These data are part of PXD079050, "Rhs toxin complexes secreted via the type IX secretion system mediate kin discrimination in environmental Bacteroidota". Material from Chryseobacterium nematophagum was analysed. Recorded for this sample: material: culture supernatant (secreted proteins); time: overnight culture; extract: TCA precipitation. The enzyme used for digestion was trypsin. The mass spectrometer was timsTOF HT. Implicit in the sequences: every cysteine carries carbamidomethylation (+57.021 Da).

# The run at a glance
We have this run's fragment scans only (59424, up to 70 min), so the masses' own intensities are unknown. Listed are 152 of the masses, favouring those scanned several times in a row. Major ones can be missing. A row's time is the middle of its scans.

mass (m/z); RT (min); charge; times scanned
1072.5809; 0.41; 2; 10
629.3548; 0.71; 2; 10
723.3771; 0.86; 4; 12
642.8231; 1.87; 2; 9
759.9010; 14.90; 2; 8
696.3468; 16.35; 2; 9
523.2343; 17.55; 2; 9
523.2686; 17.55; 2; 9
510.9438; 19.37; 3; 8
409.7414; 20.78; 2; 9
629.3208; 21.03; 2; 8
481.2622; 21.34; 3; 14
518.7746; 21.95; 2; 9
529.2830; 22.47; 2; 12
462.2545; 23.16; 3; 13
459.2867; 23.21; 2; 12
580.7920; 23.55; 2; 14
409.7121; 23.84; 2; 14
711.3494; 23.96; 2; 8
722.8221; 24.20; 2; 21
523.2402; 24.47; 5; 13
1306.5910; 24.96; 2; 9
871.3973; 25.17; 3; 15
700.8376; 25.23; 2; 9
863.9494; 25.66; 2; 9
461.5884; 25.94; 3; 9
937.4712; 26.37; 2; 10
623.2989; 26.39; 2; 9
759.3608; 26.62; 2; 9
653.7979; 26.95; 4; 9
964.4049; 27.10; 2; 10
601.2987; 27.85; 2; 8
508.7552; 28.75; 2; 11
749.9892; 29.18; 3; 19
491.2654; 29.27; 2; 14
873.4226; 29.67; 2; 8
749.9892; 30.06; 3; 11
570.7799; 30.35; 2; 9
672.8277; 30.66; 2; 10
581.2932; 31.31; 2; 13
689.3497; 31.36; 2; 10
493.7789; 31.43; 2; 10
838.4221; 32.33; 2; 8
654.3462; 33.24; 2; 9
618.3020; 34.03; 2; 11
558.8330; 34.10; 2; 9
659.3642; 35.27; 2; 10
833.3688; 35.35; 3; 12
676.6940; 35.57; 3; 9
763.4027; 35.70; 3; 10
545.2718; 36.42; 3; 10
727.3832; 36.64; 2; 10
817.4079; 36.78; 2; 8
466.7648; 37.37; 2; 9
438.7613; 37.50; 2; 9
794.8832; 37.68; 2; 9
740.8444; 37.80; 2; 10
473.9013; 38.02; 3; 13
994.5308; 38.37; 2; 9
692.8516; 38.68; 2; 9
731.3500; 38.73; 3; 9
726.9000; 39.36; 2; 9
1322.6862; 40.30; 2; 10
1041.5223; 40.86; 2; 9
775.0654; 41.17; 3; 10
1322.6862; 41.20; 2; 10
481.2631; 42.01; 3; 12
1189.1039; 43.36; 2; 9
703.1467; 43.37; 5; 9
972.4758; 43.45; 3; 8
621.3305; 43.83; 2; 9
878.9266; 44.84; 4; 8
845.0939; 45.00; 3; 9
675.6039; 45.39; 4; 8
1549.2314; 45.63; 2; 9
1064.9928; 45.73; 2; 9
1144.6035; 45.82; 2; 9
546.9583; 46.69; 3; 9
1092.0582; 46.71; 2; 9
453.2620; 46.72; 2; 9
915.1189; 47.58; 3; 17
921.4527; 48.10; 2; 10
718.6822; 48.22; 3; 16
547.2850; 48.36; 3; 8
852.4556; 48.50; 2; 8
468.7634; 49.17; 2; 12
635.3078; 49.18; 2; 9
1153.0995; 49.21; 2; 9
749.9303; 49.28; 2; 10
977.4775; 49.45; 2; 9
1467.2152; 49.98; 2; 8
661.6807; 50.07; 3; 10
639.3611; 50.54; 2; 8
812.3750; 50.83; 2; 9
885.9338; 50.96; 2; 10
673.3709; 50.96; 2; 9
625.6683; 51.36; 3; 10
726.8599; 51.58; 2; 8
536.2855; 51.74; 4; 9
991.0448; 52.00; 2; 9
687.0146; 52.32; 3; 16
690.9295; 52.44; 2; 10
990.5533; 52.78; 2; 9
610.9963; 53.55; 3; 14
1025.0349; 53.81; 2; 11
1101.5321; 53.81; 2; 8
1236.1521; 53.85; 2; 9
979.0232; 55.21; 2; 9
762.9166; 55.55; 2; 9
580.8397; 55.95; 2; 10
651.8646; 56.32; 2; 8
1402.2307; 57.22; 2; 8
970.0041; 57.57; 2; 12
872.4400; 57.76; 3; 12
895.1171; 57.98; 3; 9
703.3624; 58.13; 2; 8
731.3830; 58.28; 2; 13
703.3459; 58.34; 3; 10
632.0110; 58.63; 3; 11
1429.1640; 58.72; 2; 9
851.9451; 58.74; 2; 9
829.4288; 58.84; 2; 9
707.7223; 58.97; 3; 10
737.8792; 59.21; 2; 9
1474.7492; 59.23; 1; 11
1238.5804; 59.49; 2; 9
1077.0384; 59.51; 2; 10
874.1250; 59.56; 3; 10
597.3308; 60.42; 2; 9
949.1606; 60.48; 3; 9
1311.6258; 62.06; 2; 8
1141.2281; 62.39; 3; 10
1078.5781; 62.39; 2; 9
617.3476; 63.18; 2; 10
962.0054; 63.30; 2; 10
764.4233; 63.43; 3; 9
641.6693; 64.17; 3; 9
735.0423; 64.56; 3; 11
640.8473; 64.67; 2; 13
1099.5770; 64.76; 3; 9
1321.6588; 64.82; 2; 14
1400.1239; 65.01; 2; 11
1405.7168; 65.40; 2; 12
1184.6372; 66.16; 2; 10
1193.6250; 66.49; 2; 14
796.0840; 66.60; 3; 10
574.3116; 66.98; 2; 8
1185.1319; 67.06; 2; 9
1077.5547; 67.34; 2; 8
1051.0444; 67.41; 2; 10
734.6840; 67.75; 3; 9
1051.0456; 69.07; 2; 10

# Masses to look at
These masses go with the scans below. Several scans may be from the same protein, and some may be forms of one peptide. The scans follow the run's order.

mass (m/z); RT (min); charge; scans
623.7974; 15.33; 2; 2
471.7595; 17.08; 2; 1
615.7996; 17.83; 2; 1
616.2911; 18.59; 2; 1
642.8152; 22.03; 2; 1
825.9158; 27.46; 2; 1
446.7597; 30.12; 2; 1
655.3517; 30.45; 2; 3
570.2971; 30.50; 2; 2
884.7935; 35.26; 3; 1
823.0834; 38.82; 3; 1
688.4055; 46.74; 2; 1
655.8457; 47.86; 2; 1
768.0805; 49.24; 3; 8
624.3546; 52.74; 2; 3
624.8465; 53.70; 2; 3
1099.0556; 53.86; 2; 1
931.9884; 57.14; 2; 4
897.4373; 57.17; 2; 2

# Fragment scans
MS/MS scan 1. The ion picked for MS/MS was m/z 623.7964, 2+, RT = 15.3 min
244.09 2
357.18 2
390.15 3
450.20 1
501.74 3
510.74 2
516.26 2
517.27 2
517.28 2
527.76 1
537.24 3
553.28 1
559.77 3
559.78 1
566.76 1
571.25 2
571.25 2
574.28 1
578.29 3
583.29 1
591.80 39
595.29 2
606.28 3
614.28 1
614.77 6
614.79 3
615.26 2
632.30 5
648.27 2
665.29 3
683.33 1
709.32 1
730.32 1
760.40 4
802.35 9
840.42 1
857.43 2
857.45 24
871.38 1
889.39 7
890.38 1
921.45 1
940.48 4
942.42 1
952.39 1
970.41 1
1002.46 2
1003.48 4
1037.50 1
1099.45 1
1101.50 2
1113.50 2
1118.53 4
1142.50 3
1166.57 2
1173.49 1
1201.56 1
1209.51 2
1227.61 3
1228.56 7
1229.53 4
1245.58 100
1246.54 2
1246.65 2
Fragment assignments:
517.27	y4
632.30	y5 +D
760.40	y6 +K
857.45	y7 +P
1118.53	y9 +NM[Oxidation]
559.77	y9++
595.29	y10++ +A
390.15	b4
730.32	b7 +PKD
614.28	y5-H2O
615.26	y5-NH3
840.42	y7-NH3
940.48	y8-CH4SO
1101.50	y9-NH3
527.76	y9-CH4SO++
591.80	p-CH4SO++
614.79	p-H2O++
Peptide call: GANM[Oxidation]PKDNVER 99%

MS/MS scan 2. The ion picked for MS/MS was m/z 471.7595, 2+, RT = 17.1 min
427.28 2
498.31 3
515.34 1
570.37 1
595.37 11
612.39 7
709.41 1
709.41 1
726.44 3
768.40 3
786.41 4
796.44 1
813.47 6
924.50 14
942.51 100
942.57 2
Fragment assignments:
515.34	y4
612.39	y5 +P
726.44	y6 +N
813.47	y7 +S
768.40	b7
427.28	y3-NH3
498.31	y4-NH3
595.37	y5-NH3
709.41	y6-NH3
796.44	y7-NH3
942.51	p
Peptide call: ESNPALRR 99%

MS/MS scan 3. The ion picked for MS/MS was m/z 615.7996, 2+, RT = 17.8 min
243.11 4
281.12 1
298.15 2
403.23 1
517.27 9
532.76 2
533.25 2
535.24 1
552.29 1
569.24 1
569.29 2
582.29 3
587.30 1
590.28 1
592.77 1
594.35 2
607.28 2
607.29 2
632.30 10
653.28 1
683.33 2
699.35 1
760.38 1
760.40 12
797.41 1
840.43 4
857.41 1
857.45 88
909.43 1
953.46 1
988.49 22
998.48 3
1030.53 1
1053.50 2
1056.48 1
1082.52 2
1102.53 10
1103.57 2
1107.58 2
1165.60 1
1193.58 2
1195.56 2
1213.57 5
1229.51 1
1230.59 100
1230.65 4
Against scan 1, this peptide measures about 15.99 Da lighter. Recurring here: that scan's y4, y5, y6 and y7. Moved by the same mass, divided by the ion's charge: that scan's y9 to 1102.53, y10++ to 587.30.
Fragment assignments:
403.23	y3 +VER
517.27	y4 +N
632.30	y5 +D
760.40	y6 +K
857.45	y7 +P
988.49	y8 +M
1102.53	y9 +N
587.30	y10++ +A
243.11	b3 +GAN
1056.48	b10
840.43	y7-NH3
909.43	b9-H2O
607.28	p-NH3++
1230.59	p
683.33	int. PKDNVE
Peptide call: GANMPKDNVER 99%

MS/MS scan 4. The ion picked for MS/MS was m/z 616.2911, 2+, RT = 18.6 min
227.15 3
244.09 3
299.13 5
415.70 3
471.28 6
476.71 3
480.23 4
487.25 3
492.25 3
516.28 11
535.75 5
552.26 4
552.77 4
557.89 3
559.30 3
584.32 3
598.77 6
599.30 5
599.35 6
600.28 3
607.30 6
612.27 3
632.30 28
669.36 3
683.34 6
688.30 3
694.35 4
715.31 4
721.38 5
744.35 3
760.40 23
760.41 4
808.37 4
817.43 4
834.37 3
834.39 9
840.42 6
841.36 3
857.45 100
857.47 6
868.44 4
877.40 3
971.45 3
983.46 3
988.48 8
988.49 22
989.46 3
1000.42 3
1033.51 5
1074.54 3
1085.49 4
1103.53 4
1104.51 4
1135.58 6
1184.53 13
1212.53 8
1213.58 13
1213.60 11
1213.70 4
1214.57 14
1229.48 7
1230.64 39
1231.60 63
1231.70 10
Relative to scan 3, the neutral mass is about 0.98 Da heavier. Shared peaks include scan 3's y5, y6, y7 and y8. Shifted by that mass: scan 3's b3 to 244.09, y9 to 1103.53.
Fragment assignments:
632.30	y5
760.40	y6 +K
857.45	y7 +P
988.49	y8 +M
1103.53	y9 +N[Deamidated]
552.26	y9++
244.09	b3 +GAN[Deamidated]
600.28	b6 +MPK
715.31	b7 +D
840.42	y7-NH3
971.45	y8-NH3
1085.49	y9-H2O
607.30	p-H2O++
683.34	int. PKDNVE
Peptide call: GAN[Deamidated]MPKDNVER 99%

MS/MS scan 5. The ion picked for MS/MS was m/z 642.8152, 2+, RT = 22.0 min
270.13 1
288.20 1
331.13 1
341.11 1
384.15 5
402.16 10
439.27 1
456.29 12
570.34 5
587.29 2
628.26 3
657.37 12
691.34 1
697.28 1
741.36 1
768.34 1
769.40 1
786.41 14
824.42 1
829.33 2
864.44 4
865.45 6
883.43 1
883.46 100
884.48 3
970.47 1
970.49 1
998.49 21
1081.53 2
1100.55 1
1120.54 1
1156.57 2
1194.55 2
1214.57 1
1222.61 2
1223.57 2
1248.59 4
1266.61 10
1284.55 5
Fragment assignments:
288.20	y2 +LR
456.29	y4 +PA
570.34	y5 +N
657.37	y6 +S
786.41	y7 +E
883.46	y8 +P
998.49	y9 +D
1156.57	y11 +GT
402.16	b5
628.26	b7 +PE
829.33	b9 +SN
439.27	y4-NH3
865.45	y8-H2O
1081.53	y10-H2O
384.15	b5-H2O
697.28	b8-H2O
331.13	int. ESN
Peptide call: AGGTDPESNPALR 99%

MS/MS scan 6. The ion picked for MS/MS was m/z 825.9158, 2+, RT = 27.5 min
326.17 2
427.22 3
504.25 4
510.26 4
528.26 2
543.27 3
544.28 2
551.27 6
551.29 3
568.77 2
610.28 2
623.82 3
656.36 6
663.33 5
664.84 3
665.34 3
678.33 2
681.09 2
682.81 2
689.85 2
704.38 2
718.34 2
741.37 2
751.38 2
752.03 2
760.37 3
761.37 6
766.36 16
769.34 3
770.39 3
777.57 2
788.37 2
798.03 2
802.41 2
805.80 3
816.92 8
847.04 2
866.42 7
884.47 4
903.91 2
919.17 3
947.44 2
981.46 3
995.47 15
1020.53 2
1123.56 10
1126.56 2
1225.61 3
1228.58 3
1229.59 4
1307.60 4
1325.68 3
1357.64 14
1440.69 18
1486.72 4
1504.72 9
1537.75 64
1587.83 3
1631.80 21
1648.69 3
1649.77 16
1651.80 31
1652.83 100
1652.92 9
Fragment assignments:
551.29	y4
866.42	y7 +VSE
995.47	y8 +E
1123.56	y9 +K
1325.68	y11 +TT
663.33	y11++
1440.69	y12 +N[Deamidated]
1537.75	y13 +P
326.17	b3 +IPN[Deamidated]
427.22	b4 +T
528.26	b5 +T
656.36	b6 +K
884.47	b8 +EV
1229.59	b11 +SEE
1357.64	b12 +Q
1504.72	b13 +F
760.37	y13-H2O++
510.26	b5-H2O
1486.72	b13-H2O
816.92	p-H2O++
Peptide call: IPN[Deamidated]TTKEVSEEQFK 99%

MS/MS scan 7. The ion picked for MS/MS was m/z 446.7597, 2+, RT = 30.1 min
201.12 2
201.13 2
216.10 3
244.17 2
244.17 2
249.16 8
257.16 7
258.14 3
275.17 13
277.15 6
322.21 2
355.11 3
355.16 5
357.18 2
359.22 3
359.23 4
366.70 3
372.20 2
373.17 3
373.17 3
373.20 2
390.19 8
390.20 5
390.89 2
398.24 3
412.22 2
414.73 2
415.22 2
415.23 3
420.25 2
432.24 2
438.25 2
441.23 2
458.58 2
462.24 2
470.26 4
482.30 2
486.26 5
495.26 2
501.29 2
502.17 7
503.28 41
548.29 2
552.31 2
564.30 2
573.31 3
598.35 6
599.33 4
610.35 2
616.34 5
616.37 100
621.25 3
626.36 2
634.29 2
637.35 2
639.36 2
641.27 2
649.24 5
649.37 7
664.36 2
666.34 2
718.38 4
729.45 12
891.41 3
Fragment assignments:
275.17	y2 +QK
390.20	y3 +D
503.28	y4 +I
616.37	y5 +I
729.45	y6 +I
277.15	b2 +YI
257.16	y2-H2O
258.14	y2-NH3
373.17	y3-NH3
486.26	y4-NH3
598.35	y5-H2O
599.33	y5-NH3
249.16	a2
438.25	p-NH3++
470.26	int. IIDQ
Peptide call: YIIIDQK 95%

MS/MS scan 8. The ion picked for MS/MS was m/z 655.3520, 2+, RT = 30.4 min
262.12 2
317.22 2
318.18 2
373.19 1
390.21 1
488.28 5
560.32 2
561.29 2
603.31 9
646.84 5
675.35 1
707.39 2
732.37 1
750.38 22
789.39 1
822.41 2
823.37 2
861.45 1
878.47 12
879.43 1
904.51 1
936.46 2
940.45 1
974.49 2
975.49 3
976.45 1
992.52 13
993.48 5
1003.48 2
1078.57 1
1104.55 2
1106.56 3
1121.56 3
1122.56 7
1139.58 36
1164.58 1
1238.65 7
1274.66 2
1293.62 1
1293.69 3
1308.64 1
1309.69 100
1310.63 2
Fragment assignments:
317.22	y3 +LGK
488.28	y5 +GN
603.31	y6 +D
750.38	y7 +F
878.47	y8 +K
992.52	y9 +N
1139.58	y10 +F
1238.65	y11 +V
318.18	b3 +AVF
560.32	b5 +NK
707.39	b6 +F
822.41	b7 +D
879.43	b8 +G
993.48	b9 +N
1106.56	b10 +L
732.37	y7-H2O
861.45	y8-NH3
975.49	y9-NH3
1122.56	y10-NH3
561.29	y10-H2O++
976.45	b9-NH3
1078.57	a10
646.84	p-NH3++
1309.69	p
262.12	int. FN
390.21	int. FNK
Peptide call: AVFNKFDGNLGK 99%

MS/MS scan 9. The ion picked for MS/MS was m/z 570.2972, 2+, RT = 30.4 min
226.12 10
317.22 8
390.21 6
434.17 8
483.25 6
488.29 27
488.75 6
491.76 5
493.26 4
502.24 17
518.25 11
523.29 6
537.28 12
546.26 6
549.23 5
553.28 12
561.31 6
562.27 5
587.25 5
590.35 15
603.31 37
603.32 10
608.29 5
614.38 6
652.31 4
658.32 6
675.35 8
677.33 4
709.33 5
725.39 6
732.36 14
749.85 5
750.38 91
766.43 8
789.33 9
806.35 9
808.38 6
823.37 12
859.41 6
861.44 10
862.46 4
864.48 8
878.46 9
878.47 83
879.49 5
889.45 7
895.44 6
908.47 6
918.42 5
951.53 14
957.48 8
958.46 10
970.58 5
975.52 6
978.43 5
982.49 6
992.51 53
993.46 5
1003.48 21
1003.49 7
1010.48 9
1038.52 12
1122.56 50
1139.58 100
Compared with scan 8, this peptide measures about 170.11 Da lighter. Shared peaks include that scan's y3, y5, y6, y7, y8 and y9. Moved by the same mass: scan 8's b5 to 390.21 (b3 here), b6 to 537.28 (b4 here), b7 to 652.31 (b5 here), b8 to 709.33 (b6 here), b9 to 823.37 (b7 here).
Fragment assignments:
317.22	y3 +LGK
488.29	y5 +GN
603.31	y6 +D
750.38	y7 +F
878.47	y8 +K
992.51	y9 +N
390.21	b3 +FNK
537.28	b4 +F
652.31	b5 +D
709.33	b6 +G
823.37	b7 +N
993.46	b9 +LG
732.36	y7-H2O
861.44	y8-NH3
806.35	b7-NH3
1139.58	p
Peptide call: FNKFDGNLGK 99%

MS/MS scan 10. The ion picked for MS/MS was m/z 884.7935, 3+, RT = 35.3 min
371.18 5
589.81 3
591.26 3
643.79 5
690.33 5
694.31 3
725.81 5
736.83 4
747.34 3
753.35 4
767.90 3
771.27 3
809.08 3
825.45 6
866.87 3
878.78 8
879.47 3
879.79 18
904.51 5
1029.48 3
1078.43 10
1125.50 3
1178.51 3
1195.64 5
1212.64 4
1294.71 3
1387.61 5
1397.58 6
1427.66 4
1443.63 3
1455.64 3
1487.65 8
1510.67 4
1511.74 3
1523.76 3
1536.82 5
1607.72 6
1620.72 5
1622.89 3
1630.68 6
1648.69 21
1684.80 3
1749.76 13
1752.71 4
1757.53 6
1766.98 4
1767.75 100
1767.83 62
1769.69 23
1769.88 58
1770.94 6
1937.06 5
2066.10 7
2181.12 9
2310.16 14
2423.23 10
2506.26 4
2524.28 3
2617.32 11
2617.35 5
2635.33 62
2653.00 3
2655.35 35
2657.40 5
Fragment assignments:
825.45	y7
1195.64	y10 +QEI
1294.71	y11 +V
1622.89	y14 +NIT
904.51	y16++ +GK
1937.06	y17 +E
2066.10	y18 +E
2181.12	y19 +D
2310.16	y20 +E
2423.23	y21 +L
2524.28	y22 +T
2506.26	b22
589.81	y10-NH3++
878.78	p-H2O+++
Peptide call: QTLEDEEGKNITVQEILDQHKGK 90%

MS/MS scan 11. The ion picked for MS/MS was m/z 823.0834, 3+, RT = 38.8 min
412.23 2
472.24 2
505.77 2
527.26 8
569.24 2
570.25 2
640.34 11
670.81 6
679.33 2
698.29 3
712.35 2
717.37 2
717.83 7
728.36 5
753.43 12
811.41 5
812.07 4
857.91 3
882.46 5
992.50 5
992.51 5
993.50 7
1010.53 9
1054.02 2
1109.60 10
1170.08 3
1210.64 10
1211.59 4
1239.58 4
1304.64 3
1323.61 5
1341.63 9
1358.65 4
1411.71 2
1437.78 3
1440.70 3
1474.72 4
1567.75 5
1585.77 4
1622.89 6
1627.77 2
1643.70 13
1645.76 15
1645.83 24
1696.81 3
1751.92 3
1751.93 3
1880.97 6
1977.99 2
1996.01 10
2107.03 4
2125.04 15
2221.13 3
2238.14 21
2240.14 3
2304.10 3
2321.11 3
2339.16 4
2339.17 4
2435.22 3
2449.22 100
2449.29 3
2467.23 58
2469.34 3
Compared with scan 10, the neutral mass is about 185.13 Da lighter. Moved by the same mass: scan 10's b22 to 2321.11 (b20 here), y10 to 1010.53 (y8 here), y11 to 1109.60 (y9 here), y14 to 1437.78 (y12 here), y17 to 1751.92 (y15 here).
Fragment assignments:
412.23	y3 +QHK
527.26	y4 +D
640.34	y5 +L
753.43	y6 +I
882.46	y7 +E
1010.53	y8 +Q
505.77	y8++
1109.60	y9 +V
1210.64	y10 +T
1437.78	y12 +NI
1622.89	y14 +GK
1751.92	y15 +E
1880.97	y16 +E
1996.01	y17 +D
2125.04	y18 +E
2238.14	y19 +L
2339.17	y20 +T
1170.08	y20++
472.24	b4
1358.65	b12
1585.77	b14 +VQ
857.91	b15++ +E
2321.11	b20
992.51	y8-H2O
993.50	y8-NH3
1977.99	y17-H2O
2107.03	y18-H2O
1054.02	y18-H2O++
2221.13	y19-NH3
698.29	b6-H2O
1239.58	b11-H2O
1341.63	b12-NH3
670.81	b12-H2O++
1440.70	b13-NH3
1567.75	b14-H2O
1696.81	b15-H2O
2304.10	b20-NH3
2467.23	p
Peptide call: QTLEDEEGKNITVQEILDQHK 99%

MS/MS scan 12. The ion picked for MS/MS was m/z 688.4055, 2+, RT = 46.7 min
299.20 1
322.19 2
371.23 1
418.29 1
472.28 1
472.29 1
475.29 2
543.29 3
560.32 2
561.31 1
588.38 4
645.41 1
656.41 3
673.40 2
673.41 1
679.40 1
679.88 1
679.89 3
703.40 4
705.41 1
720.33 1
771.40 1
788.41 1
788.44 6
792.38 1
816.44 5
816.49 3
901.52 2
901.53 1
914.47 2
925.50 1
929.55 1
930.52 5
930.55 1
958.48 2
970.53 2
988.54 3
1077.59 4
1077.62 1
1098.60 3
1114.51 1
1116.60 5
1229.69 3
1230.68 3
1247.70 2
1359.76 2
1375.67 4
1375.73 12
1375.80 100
Fragment assignments:
475.29	y4
588.38	y5 +L
703.40	y6 +D
816.49	y7 +I
930.52	y8 +N
1077.59	y9 +F
1247.70	y11 +GI
299.20	b3 +KGI
560.32	b5 +FN
673.40	b6 +I
788.44	b7 +D
901.52	b8 +L
988.54	b9 +S
1116.60	b10 +Q
1229.69	b11 +I
371.23	y3-NH3
1230.68	y11-NH3
543.29	b5-NH3
771.40	b7-NH3
970.53	b9-H2O
1098.60	b10-H2O
645.41	a6
679.40	p-H2O++
679.89	p-NH3++
1375.80	p
Peptide call: KGIFNIDLSQIK 99%

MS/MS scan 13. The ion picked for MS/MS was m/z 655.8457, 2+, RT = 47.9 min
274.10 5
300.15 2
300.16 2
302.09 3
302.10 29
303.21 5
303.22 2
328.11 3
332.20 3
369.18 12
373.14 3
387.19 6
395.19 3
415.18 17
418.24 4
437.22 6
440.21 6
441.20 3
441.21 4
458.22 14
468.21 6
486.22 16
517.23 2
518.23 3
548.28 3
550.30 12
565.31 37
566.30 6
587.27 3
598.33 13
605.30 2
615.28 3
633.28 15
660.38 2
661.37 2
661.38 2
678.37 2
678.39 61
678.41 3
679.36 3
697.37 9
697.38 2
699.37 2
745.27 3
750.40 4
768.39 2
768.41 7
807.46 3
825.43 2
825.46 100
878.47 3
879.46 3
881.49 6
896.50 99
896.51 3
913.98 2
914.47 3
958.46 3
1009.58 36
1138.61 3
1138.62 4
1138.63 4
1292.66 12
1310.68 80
Fragment assignments:
303.21	y2 +RK
418.24	y3 +D
565.31	y4 +F
678.39	y5 +I
825.46	y6 +F
896.50	y7 +A
1009.58	y8 +L
1138.62	y9 +E
598.33	y10++ +G
302.10	b3 +N[Deamidated]GE
415.18	b4 +L
486.22	b5 +A
633.28	b6 +F
548.28	y4-NH3
660.38	y5-H2O
661.37	y5-NH3
807.46	y6-H2O
878.47	y7-H2O
468.21	b5-H2O
615.28	b6-H2O
274.10	a3
458.22	a5
605.30	a6
1310.68	p
300.15	int. GEL
332.20	int. LAF
Peptide call: N[Deamidated]GELAFIFDRK 99%

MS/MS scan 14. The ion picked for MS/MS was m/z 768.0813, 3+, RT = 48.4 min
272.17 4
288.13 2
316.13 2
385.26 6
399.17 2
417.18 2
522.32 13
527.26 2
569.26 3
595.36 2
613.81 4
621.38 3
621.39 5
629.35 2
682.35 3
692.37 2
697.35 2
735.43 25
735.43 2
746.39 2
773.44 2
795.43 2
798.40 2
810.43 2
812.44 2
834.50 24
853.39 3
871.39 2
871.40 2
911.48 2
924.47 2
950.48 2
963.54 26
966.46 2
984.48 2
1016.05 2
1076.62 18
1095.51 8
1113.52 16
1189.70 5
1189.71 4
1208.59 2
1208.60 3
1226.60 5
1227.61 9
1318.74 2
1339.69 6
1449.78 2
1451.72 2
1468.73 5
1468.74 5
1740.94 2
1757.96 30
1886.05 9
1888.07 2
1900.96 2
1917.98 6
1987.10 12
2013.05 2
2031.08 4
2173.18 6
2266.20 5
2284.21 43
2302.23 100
Fragment assignments:
773.44	y7
1757.96	y17
1886.05	y18 +K
2173.18	y21 +TSV
1740.94	y17-NH3
2302.23	p
Peptide call: ETSVKSAVMPVTLDAIPTEVSK 30%

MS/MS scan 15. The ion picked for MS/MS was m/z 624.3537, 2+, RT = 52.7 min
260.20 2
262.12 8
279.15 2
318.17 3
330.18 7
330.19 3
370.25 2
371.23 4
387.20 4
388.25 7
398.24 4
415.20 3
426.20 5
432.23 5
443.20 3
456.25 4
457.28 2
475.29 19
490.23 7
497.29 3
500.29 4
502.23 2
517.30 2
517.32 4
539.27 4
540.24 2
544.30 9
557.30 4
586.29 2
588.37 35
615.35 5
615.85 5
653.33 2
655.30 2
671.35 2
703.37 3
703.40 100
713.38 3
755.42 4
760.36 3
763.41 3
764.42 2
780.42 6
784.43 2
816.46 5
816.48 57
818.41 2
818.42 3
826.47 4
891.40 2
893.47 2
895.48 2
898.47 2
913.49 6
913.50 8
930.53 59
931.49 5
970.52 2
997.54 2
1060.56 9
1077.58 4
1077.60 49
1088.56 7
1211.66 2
Relative to scan 12, this peptide measures about 128.10 Da lighter. Recurring here: scan 12's y4, y5, y6, y7, y8 and y9.
Fragment assignments:
260.20	y2 +IK
388.25	y3 +Q
475.29	y4 +S
588.37	y5 +L
703.40	y6 +D
816.48	y7 +I
930.53	y8 +N
1077.60	y9 +F
432.23	b4
371.23	y3-NH3
457.28	y4-H2O
913.50	y8-NH3
1060.56	y9-NH3
415.20	b4-NH3
755.42	b7-H2O
615.35	p-H2O++
615.85	p-NH3++
262.12	int. FN
456.25	int. NIDL
Peptide call: GIFNIDLSQIK 99%

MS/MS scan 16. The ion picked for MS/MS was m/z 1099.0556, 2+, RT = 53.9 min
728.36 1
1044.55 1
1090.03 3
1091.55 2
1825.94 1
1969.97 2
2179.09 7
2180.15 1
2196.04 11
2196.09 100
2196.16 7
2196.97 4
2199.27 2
Fragment assignments:
1044.55	y8
1825.94	y15
728.36	b6
1090.03	p-H2O++
Peptide call: ELEKNNPNVDFVFFSLER 60%

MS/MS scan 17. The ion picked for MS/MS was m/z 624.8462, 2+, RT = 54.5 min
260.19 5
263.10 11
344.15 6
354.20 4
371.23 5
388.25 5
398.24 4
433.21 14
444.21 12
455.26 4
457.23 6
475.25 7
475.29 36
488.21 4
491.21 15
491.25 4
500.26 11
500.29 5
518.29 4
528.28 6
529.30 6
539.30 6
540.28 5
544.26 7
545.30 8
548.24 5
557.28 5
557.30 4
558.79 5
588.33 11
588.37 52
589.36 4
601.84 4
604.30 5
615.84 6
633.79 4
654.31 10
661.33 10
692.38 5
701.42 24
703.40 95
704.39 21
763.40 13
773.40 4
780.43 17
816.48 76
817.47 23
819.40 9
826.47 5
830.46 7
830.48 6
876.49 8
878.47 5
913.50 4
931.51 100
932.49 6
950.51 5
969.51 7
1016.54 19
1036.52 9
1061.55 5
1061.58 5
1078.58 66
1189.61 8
Relative to scan 15, the neutral mass is about 0.98 Da heavier. The peaks in common include scan 15's y2, y3, y4, y5, y6 and y7. Shifted by that mass: that scan's b4 to 433.21, y8 to 931.51, y9 to 1078.58.
Fragment assignments:
260.19	y2 +IK
388.25	y3 +Q
475.29	y4 +S
588.37	y5 +L
703.40	y6 +D
816.48	y7 +I
931.51	y8 +N[Deamidated]
1078.58	y9 +F
433.21	b4
661.33	b6 +ID
371.23	y3-NH3
913.50	y8-H2O
1061.55	y9-NH3
528.28	b5-H2O
615.84	p-H2O++
344.15	int. N[Deamidated]ID
444.21	int. DLSQ
457.23	int. N[Deamidated]IDL
491.21	int. FN[Deamidated]ID
Peptide call: GIFN[Deamidated]IDLSQIK 99%

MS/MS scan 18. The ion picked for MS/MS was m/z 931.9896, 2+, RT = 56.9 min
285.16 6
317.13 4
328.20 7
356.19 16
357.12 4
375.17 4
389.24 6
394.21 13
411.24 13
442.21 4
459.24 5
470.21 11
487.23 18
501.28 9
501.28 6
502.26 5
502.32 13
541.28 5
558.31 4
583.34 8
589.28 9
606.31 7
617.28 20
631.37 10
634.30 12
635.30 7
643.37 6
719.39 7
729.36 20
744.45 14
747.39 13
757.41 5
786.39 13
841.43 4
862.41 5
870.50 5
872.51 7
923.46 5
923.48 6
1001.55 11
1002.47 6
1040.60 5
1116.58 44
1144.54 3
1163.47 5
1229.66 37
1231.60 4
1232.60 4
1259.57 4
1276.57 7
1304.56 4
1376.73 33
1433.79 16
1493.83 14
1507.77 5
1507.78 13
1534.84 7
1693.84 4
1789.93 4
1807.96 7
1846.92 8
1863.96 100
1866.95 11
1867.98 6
Fragment assignments: no assignments
Peptide call: unidentified
Part of the spectrum fits: NMVTGAAQM[Oxidation]DGAILVCAATDGPMPQTR (3+, m/z 931.44): y4 501.28, y7 786.39, y9 1002.47, y11 1144.54, b13 1276.57

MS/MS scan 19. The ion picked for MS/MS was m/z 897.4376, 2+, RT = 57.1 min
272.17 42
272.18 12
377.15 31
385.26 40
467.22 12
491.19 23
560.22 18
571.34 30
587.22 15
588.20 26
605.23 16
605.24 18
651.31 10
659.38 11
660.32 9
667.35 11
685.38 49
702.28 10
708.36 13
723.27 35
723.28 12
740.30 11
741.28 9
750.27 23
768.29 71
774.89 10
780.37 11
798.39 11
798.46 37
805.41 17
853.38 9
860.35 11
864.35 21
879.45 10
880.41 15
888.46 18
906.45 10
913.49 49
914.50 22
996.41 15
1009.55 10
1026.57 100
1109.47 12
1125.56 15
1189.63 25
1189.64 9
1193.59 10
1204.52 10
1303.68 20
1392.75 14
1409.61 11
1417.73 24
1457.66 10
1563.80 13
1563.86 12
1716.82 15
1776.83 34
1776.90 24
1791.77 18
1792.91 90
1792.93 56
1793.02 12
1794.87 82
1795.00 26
Fragment assignments:
272.17	y2 +PR
385.26	y3 +I
571.34	y4 +W
685.38	y5 +N
798.46	y6 +L
913.49	y7 +D
1026.57	y8 +I
1189.64	y9 +Y
1303.68	y10 +N
1417.73	y11 +N
377.15	b3 +NDF
491.19	b4 +N
605.23	b5 +N
768.29	b6 +Y
996.41	b8 +ID
1109.47	b9 +L
1409.61	b11 +NW
1009.55	y8-NH3
587.22	b5-H2O
588.20	b5-NH3
864.35	b7-NH3
740.30	a6
Peptide call: NDFNNYIDLNWIPR 99%

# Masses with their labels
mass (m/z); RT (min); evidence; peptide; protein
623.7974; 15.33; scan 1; GANM[Oxidation]PKDNVER; Probable transcriptional regulatory protein D1632_04175 (A0A3M7LF70)
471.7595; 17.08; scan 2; ESNPALRR; Probable transcriptional regulatory protein D1632_04175 (A0A3M7LF70)
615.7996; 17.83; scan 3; GANMPKDNVER; Probable transcriptional regulatory protein D1632_04175 (A0A3M7LF70)
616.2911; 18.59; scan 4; GAN[Deamidated]MPKDNVER; Probable transcriptional regulatory protein D1632_04175 (A0A3M7LF70)
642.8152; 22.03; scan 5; AGGTDPESNPALR; Probable transcriptional regulatory protein D1632_04175 (A0A3M7LF70)
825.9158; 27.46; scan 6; IPN[Deamidated]TTKEVSEEQFK; Probable transcriptional regulatory protein D1632_04175 (A0A3M7LF70)
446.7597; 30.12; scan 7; YIIIDQK; TlpA family protein disulfide reductase (A0A3M7L985)
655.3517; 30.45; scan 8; AVFNKFDGNLGK; Probable transcriptional regulatory protein D1632_04175 (A0A3M7LF70)
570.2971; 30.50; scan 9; FNKFDGNLGK; Probable transcriptional regulatory protein D1632_04175 (A0A3M7LF70)
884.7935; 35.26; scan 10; QTLEDEEGKNITVQEILDQHKGK; TlpA family protein disulfide reductase (A0A3M7L985)
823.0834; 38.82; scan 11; QTLEDEEGKNITVQEILDQHK; TlpA family protein disulfide reductase (A0A3M7L985)
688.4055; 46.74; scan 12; KGIFNIDLSQIK; Probable transcriptional regulatory protein D1632_04175 (A0A3M7LF70)
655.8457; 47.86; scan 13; N[Deamidated]GELAFIFDRK; Probable transcriptional regulatory protein D1632_04175 (A0A3M7LF70)
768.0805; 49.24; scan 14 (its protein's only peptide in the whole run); ETSVKSAVMPVTLDAIPTEVSK (only a guess); Lysozyme (A0A3M7LAF1), if the peptide is right (rests on one peptide)
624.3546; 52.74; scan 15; GIFNIDLSQIK; Probable transcriptional regulatory protein D1632_04175 (A0A3M7LF70)
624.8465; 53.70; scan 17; GIFN[Deamidated]IDLSQIK; Probable transcriptional regulatory protein D1632_04175 (A0A3M7LF70)
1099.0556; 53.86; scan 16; ELEKNNPNVDFVFFSLER (uncertain); TlpA family protein disulfide reductase (A0A3M7L985), if the peptide is right
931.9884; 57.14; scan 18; not assigned; -
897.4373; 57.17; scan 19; NDFNNYIDLNWIPR; TlpA family protein disulfide reductase (A0A3M7L985)

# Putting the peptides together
- Scans 1, 2, 3, 4, 5, 6, 8, 9, 12, 13, 15 and 17: 9 peptides of Probable transcriptional regulatory protein D1632_04175 (D1632_04175, A0A3M7LF70). These scans cover residues 36-49, 56-66, 112-145 and 201-214 of its 246 residues.
- Scans 7, 10, 11 and 19: 4 peptides of TlpA family protein disulfide reductase (D1632_17090, A0A3M7L985). These scans cover residues 36-58 and 126-146 of its 171 residues. Scan 16 may belong here too.